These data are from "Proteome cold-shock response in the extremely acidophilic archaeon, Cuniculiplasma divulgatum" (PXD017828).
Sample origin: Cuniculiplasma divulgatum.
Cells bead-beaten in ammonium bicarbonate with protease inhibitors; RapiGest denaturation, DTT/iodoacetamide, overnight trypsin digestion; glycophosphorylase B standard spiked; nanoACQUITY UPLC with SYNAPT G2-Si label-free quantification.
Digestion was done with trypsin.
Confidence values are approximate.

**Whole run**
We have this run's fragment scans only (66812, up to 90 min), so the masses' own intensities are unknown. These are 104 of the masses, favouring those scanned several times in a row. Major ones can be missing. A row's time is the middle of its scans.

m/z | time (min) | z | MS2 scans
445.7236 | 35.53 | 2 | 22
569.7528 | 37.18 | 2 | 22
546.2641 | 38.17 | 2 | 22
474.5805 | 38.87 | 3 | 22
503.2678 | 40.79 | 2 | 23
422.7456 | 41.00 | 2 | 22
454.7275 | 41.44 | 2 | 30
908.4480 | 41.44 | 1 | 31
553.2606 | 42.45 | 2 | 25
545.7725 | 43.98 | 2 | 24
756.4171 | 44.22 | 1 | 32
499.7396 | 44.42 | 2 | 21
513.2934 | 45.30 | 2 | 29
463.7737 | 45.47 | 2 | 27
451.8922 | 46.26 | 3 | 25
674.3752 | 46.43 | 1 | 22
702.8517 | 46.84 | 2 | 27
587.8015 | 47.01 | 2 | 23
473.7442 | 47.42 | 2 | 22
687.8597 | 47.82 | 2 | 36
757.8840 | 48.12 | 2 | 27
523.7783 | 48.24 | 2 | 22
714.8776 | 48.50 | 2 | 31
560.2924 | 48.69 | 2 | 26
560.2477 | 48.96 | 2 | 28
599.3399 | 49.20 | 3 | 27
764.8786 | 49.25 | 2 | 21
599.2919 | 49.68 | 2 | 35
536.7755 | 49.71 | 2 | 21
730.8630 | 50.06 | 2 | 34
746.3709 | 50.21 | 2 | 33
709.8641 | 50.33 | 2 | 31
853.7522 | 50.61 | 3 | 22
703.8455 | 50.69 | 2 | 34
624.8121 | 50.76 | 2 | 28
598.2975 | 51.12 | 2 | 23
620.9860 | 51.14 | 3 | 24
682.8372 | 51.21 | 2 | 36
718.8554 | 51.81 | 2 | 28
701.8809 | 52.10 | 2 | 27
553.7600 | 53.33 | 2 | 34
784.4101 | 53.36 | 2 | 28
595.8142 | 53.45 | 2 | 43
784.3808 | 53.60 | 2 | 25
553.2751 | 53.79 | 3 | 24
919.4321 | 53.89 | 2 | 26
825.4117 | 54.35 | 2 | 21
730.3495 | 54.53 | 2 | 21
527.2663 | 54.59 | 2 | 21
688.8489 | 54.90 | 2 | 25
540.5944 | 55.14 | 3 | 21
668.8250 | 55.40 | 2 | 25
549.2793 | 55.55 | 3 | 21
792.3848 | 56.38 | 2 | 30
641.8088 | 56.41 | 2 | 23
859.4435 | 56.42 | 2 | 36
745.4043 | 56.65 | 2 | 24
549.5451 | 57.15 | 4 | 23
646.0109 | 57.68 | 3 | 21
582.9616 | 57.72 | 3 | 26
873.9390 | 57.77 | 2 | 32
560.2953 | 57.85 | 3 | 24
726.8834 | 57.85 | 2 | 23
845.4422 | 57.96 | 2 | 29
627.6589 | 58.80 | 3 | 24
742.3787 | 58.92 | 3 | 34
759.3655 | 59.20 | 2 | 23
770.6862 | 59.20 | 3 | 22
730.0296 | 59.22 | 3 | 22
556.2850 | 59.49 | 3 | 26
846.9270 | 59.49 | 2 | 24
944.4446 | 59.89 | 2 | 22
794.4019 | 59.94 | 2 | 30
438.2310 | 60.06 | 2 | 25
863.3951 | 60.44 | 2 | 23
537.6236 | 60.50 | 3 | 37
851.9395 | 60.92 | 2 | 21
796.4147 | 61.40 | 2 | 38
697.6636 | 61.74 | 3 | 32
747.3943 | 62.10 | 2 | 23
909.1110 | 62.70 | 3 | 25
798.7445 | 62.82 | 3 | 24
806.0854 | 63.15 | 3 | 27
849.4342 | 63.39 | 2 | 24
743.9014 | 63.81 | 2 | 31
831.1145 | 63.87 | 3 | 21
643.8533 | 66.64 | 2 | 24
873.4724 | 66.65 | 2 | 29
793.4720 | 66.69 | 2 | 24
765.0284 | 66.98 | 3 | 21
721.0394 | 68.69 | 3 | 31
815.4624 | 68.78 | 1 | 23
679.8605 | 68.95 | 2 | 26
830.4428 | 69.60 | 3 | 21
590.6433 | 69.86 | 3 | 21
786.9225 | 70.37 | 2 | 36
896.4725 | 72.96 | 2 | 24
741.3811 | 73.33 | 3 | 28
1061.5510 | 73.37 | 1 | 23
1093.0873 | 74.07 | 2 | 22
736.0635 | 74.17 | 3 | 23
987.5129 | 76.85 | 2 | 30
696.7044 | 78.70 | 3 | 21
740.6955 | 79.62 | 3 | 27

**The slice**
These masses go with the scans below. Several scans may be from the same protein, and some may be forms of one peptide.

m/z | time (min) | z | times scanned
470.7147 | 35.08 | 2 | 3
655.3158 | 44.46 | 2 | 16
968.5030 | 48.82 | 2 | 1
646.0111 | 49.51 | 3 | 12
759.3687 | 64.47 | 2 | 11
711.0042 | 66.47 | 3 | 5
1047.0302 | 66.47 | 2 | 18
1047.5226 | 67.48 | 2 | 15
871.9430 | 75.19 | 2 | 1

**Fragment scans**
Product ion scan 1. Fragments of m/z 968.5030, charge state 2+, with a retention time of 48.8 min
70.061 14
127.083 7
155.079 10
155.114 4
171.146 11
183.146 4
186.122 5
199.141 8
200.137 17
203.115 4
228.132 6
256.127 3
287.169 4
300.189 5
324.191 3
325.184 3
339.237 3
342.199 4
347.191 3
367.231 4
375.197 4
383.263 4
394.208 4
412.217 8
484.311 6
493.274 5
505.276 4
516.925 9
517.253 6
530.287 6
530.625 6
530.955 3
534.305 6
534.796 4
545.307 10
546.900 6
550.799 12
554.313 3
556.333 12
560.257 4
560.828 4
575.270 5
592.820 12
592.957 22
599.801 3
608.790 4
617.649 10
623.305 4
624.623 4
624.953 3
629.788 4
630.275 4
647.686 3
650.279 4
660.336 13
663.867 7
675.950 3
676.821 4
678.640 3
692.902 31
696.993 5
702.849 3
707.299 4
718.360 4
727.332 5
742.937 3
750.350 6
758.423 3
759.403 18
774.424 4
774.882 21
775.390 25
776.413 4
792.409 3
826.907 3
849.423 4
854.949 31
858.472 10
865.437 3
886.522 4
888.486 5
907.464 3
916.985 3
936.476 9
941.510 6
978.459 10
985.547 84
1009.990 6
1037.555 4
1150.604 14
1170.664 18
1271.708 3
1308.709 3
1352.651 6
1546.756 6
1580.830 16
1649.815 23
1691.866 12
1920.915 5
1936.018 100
Rank 1: NIQSSVGTIHENVPIAEK 60%; else something unlisted 40%
Source protein: PEBP family protease inhibitor (CPM_1292, A0A1R4A813), if the peptide is right
Peak annotations: 200.137: a2, 228.132: b2, 347.191: y3, 575.270: b11-NH3^2+, 854.949: y16^2+, 1037.555: b10, 1580.830: y15, 1691.866: y16-NH3, 1936.018: parent

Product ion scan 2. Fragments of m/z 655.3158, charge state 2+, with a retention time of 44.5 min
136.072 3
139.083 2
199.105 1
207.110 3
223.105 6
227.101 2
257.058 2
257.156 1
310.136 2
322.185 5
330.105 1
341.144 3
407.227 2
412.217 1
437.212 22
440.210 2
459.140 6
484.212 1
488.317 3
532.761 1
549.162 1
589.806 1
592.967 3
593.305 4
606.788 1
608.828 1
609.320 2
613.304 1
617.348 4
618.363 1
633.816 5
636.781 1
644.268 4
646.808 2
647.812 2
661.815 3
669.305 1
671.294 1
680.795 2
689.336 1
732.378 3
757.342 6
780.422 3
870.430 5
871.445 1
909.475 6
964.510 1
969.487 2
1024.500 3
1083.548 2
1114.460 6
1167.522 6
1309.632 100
Rank 1: PENVILC(+57.02)HGDR 80%; else something unlisted 20%
Source protein: mRNA 3'-end processing factor (CSP5_0443, A0A1N5T3N1), if the peptide is right
Peak annotations: 199.105: a2, 227.101: b2, 341.144: b3, 412.217: a4, 440.210: b4, 606.788: y10^2+, 644.268: y5, 646.808: parent-NH3^2+, 757.342: y6, 870.430: y7, 969.487: y8, 1083.548: y9, 1309.632: parent

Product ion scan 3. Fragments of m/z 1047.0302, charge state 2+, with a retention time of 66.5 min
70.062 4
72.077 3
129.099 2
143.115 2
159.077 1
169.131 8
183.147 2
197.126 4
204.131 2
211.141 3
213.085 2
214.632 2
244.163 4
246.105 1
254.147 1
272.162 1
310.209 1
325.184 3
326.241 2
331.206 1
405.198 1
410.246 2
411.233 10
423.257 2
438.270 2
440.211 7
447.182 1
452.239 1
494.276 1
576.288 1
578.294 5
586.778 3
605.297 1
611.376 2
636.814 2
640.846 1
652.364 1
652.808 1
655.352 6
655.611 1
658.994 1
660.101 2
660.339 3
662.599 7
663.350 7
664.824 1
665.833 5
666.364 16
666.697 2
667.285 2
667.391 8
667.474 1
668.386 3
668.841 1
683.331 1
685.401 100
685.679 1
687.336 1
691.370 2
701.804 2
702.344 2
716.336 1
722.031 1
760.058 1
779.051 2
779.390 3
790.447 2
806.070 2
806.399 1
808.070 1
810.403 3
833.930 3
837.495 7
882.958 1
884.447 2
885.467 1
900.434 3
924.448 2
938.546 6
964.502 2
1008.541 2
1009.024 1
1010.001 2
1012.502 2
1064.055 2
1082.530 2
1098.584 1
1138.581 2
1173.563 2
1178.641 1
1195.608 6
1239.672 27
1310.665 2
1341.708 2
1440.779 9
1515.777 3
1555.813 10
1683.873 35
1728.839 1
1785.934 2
Rank 1: EAIVDDLGNYNVVLPYNGK 90%
Source protein: mRNA 3'-end processing factor (CSP5_0443, A0A1N5T3N1)
Peak annotations: 204.131: y2, 578.294: y5, 640.846: y11^2+, 691.370: y6, 790.447: y7, 1515.777: b14

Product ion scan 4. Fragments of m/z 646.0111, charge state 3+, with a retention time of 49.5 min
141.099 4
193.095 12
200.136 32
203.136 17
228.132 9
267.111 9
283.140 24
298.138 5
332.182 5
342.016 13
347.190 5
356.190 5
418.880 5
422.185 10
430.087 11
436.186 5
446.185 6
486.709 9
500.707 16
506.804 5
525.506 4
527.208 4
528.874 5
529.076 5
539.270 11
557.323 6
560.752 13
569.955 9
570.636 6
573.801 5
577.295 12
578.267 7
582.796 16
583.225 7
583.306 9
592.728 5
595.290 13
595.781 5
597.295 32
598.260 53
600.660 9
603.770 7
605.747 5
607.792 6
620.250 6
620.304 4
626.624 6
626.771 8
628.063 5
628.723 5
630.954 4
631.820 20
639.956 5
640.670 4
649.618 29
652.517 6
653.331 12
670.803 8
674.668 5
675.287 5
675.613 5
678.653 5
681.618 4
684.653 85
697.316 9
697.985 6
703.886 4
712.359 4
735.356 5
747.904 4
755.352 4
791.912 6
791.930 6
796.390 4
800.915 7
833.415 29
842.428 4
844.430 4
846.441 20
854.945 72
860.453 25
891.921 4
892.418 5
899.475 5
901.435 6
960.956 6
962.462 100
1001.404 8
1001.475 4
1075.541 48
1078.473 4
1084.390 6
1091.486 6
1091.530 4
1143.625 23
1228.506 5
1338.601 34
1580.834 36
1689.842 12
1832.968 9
Rank 1: NIQSSVGTIHENVPIAEK 90%
Source protein: PEBP family protease inhibitor (CPM_1292, A0A1R4A813)
Peak annotations: 200.136: a2, 228.132: b2, 347.190: y3, 356.190: b3, 557.323: y5, 631.820: b12-H2O^2+, 703.886: y13^2+, 846.441: y16-NH3^2+, 854.945: y16^2+, 899.475: y8, 1580.834: y15

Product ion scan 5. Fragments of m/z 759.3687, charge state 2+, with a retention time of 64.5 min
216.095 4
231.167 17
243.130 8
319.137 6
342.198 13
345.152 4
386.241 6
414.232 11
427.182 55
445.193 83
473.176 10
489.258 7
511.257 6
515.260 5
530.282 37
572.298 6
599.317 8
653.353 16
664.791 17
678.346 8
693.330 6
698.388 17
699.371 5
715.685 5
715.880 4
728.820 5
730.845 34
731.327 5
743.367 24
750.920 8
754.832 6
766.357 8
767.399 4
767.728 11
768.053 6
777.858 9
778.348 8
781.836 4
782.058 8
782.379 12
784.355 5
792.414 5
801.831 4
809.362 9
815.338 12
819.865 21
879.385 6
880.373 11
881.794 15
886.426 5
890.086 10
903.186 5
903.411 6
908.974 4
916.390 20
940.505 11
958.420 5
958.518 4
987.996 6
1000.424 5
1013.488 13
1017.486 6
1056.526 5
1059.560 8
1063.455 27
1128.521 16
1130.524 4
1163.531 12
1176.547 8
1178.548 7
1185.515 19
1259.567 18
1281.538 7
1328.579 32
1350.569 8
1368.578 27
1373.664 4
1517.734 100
Rank 1: EIVLFMDDPDAPR 90%
Source protein: PEBP family protease inhibitor (CPM_1292, A0A1R4A813)
Peak annotations: 243.130: b2, 342.198: b3, 916.390: y8, 1063.455: y9, 1176.547: y10, 1517.734: parent

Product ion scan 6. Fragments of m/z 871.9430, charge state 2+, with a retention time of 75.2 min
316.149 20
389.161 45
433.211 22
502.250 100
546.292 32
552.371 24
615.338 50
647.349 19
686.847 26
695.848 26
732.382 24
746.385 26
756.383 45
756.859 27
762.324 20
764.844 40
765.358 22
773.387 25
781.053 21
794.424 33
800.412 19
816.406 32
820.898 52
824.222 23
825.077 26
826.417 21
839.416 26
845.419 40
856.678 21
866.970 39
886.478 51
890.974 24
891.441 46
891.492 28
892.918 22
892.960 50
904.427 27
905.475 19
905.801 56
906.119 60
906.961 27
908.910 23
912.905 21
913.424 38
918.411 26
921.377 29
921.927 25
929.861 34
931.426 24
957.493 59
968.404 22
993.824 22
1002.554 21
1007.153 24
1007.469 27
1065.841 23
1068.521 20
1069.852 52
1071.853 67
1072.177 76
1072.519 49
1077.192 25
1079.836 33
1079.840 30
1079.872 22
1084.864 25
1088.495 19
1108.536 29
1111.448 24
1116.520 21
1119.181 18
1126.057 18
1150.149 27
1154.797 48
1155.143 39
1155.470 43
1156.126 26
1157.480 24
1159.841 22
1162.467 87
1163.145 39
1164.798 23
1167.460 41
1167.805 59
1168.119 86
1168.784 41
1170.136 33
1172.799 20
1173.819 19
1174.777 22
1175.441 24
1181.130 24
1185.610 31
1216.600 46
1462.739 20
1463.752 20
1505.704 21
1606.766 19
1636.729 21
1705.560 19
Rank 1: TDVVIFSIFTTDQEK 30%; else something unlisted 70%
Source protein: AsnC family transcriptional regulator (CSP5_0811, A0A1N5U574), if the peptide is right
Peak annotations: 316.149: b3, 1068.521: y9

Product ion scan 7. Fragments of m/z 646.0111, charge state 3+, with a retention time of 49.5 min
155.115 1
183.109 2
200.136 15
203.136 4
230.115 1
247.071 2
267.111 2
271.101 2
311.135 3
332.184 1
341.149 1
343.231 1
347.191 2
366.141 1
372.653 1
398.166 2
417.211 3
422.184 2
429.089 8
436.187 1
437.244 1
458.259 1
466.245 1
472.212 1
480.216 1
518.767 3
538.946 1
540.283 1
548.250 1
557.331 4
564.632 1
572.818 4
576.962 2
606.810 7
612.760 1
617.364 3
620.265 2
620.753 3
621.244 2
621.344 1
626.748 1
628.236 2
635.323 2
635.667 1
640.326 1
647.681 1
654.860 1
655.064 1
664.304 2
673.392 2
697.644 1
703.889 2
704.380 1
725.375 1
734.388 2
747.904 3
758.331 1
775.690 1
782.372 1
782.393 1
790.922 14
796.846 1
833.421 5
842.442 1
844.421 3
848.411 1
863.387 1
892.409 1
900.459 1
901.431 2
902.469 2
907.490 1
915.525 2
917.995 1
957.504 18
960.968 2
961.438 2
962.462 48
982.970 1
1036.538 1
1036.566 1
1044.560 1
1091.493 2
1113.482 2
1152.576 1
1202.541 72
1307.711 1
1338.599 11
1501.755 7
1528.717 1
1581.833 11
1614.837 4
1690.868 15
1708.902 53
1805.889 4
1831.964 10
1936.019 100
Same precursor as scan 4 and at about the same time. Shared peaks include scan 4's y3, y5 and y13^2+.
Rank 1: NIQSSVGTIHENVPIAEK 90%
Source protein: PEBP family protease inhibitor (CPM_1292, A0A1R4A813)
Peak annotations: 200.136: a2, 347.191: y3, 518.767: y9^2+, 557.331: y5, 640.326: parent-NH3^3+, 703.889: y13^2+, 782.393: y15-NH3^2+, 790.922: y15^2+, 902.469: y17-H2O^2+, 1036.538: y9, 1307.711: y12, 1690.868: y16-H2O, 1708.902: y16, 1936.019: parent

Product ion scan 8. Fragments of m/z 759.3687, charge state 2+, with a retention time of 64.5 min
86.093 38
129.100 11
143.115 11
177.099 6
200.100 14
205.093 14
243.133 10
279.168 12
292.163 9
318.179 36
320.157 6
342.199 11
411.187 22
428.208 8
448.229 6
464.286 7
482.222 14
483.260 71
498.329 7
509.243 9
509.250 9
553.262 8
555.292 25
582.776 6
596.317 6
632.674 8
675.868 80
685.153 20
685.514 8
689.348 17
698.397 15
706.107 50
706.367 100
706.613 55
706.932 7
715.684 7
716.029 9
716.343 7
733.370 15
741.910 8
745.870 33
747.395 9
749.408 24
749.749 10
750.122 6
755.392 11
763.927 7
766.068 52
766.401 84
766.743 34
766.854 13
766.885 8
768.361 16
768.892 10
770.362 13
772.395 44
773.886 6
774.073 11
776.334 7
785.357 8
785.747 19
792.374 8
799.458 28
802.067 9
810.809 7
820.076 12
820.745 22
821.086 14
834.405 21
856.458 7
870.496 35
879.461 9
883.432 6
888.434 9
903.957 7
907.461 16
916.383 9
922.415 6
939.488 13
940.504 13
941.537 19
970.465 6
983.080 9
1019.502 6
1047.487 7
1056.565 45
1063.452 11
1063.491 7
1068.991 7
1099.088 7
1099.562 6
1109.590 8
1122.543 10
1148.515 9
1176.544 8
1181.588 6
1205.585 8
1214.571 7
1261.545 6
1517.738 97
Same precursor as scan 5 and at about the same time. Recurring here: that scan's b2, b3, y8, y9 and y10.
Rank 1: EIVLFMDDPDAPR 90%
Source protein: PEBP family protease inhibitor (CPM_1292, A0A1R4A813)
Peak annotations: 243.133: b2, 342.199: b3, 555.292: y5, 785.357: y7, 916.383: y8, 1063.452: y9, 1176.544: y10, 1517.738: parent

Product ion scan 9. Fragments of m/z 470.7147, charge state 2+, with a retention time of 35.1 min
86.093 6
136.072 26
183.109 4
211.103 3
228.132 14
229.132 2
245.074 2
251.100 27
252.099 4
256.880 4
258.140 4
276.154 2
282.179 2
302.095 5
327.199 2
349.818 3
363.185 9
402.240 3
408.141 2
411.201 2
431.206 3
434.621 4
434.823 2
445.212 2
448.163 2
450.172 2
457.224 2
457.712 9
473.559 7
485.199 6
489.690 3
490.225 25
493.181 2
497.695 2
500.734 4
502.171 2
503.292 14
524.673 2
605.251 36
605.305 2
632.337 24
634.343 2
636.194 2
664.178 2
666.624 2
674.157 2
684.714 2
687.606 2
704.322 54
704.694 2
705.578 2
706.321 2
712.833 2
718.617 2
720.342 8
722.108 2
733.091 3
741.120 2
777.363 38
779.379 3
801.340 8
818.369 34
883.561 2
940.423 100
Rank 1: YGDEISEK 90%
Source protein: PEBP family protease inhibitor (CPM_1292, A0A1R4A813)
Peak annotations: 136.072: immonium Y, 258.140: y2-H2O, 276.154: y2, 363.185: y3, 605.305: y5, 720.342: y6, 777.363: y7, 940.423: parent

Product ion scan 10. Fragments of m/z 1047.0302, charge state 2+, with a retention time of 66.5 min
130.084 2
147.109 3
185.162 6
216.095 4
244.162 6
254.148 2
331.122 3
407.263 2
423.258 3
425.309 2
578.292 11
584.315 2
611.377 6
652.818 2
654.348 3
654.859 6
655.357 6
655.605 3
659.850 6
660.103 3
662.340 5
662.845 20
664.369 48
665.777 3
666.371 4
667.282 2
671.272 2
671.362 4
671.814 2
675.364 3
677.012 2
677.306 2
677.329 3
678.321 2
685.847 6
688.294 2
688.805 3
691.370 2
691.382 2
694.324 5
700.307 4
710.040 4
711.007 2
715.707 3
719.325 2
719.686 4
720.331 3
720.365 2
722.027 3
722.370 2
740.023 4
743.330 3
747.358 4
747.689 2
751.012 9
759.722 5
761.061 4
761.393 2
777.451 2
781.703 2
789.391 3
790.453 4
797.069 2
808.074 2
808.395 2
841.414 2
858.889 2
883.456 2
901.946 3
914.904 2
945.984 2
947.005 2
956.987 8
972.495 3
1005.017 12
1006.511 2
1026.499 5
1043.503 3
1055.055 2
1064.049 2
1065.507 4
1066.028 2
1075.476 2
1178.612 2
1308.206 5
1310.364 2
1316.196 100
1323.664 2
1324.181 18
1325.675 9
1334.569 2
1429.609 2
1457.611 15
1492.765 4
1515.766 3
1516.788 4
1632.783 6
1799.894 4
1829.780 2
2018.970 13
Same precursor as scan 3 and at about the same time. Recurring here: scan 3's b14, y5, y6 and y7.
Rank 1: EAIVDDLGNYNVVLPYNGK 60%; else something unlisted 40%
Source protein: mRNA 3'-end processing factor (CSP5_0443, A0A1N5T3N1), if the peptide is right
Peak annotations: 578.292: y5, 691.382: y6, 790.453: y7, 947.005: y17^2+, 1515.766: b14

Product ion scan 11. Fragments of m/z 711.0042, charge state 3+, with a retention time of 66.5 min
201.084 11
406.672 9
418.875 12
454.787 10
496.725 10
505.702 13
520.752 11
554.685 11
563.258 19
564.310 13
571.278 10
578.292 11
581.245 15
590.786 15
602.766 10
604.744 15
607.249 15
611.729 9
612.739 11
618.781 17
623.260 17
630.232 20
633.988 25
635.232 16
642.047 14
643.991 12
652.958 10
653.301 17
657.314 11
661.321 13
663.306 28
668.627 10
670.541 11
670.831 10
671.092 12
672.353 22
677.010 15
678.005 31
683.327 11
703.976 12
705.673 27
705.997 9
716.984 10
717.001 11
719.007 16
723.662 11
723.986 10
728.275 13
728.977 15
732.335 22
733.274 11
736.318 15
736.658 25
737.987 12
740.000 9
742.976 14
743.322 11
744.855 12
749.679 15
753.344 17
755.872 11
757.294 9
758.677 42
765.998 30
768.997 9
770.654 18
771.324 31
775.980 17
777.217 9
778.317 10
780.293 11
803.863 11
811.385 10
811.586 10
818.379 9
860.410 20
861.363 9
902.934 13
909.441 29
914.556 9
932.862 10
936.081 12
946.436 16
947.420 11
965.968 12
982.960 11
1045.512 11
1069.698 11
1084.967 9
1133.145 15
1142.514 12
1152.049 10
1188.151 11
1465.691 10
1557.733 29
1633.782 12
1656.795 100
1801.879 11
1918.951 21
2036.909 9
Rank 1: none found

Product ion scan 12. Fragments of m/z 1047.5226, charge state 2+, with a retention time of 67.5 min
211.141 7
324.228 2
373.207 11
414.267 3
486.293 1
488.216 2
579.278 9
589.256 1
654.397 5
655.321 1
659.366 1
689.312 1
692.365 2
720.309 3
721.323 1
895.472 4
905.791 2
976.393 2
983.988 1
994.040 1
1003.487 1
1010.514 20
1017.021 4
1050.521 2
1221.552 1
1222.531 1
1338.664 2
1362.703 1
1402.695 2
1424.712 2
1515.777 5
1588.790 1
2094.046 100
Rank 1: no confident match

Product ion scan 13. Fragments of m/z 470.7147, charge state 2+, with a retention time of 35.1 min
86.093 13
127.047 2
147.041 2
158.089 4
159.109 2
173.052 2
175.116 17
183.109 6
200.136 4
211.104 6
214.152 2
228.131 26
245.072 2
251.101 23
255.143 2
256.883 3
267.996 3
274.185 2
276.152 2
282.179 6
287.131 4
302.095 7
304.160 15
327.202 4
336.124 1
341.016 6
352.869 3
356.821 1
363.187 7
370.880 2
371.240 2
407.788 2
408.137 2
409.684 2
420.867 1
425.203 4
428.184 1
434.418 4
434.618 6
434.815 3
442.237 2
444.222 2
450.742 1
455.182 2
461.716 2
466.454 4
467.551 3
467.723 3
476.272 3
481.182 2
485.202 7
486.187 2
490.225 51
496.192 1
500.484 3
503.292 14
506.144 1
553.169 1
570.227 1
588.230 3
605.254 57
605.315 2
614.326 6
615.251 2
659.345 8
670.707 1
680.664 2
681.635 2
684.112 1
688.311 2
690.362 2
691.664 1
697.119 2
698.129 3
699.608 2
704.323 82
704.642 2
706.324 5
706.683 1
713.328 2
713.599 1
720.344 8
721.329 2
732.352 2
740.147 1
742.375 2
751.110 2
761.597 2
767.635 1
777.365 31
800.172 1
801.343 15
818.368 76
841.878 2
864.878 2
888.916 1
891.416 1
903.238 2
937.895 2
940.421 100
Same precursor as scan 9 and at about the same time. Recurring here: scan 9's y2, y3, y5, y6 and y7.
Rank 1: YGDEISEK 90%
Source protein: PEBP family protease inhibitor (CPM_1292, A0A1R4A813)
Peak annotations: 276.152: y2, 336.124: b3, 363.187: y3, 461.716: parent-H2O^2+, 476.272: y4, 605.315: y5, 720.344: y6, 777.365: y7

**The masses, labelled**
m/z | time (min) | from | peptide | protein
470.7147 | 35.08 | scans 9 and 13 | YGDEISEK | PEBP family protease inhibitor (A0A1R4A813)
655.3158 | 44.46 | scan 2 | PENVILC(+57.02)HGDR (uncertain) | mRNA 3'-end processing factor (A0A1N5T3N1), if the peptide is right
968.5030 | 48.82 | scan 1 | NIQSSVGTIHENVPIAEK (uncertain) | PEBP family protease inhibitor (A0A1R4A813), if the peptide is right
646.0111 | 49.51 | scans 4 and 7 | NIQSSVGTIHENVPIAEK | PEBP family protease inhibitor (A0A1R4A813)
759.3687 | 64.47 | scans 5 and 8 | EIVLFMDDPDAPR | PEBP family protease inhibitor (A0A1R4A813)
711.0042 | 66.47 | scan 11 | unassigned | -
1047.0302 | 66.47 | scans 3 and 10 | EAIVDDLGNYNVVLPYNGK | mRNA 3'-end processing factor (A0A1N5T3N1)
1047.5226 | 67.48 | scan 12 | unassigned | -
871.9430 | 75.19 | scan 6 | TDVVIFSIFTTDQEK (only a guess) | AsnC family transcriptional regulator (A0A1N5U574), if the peptide is right

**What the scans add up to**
- Scans 4, 5, 7, 8, 9 and 13: 3 peptides of PEBP family protease inhibitor (CPM_1292, A0A1R4A813). These scans cover residues 12-19, 42-54 and 64-81 of its 154 residues. Scan 1 may belong here too.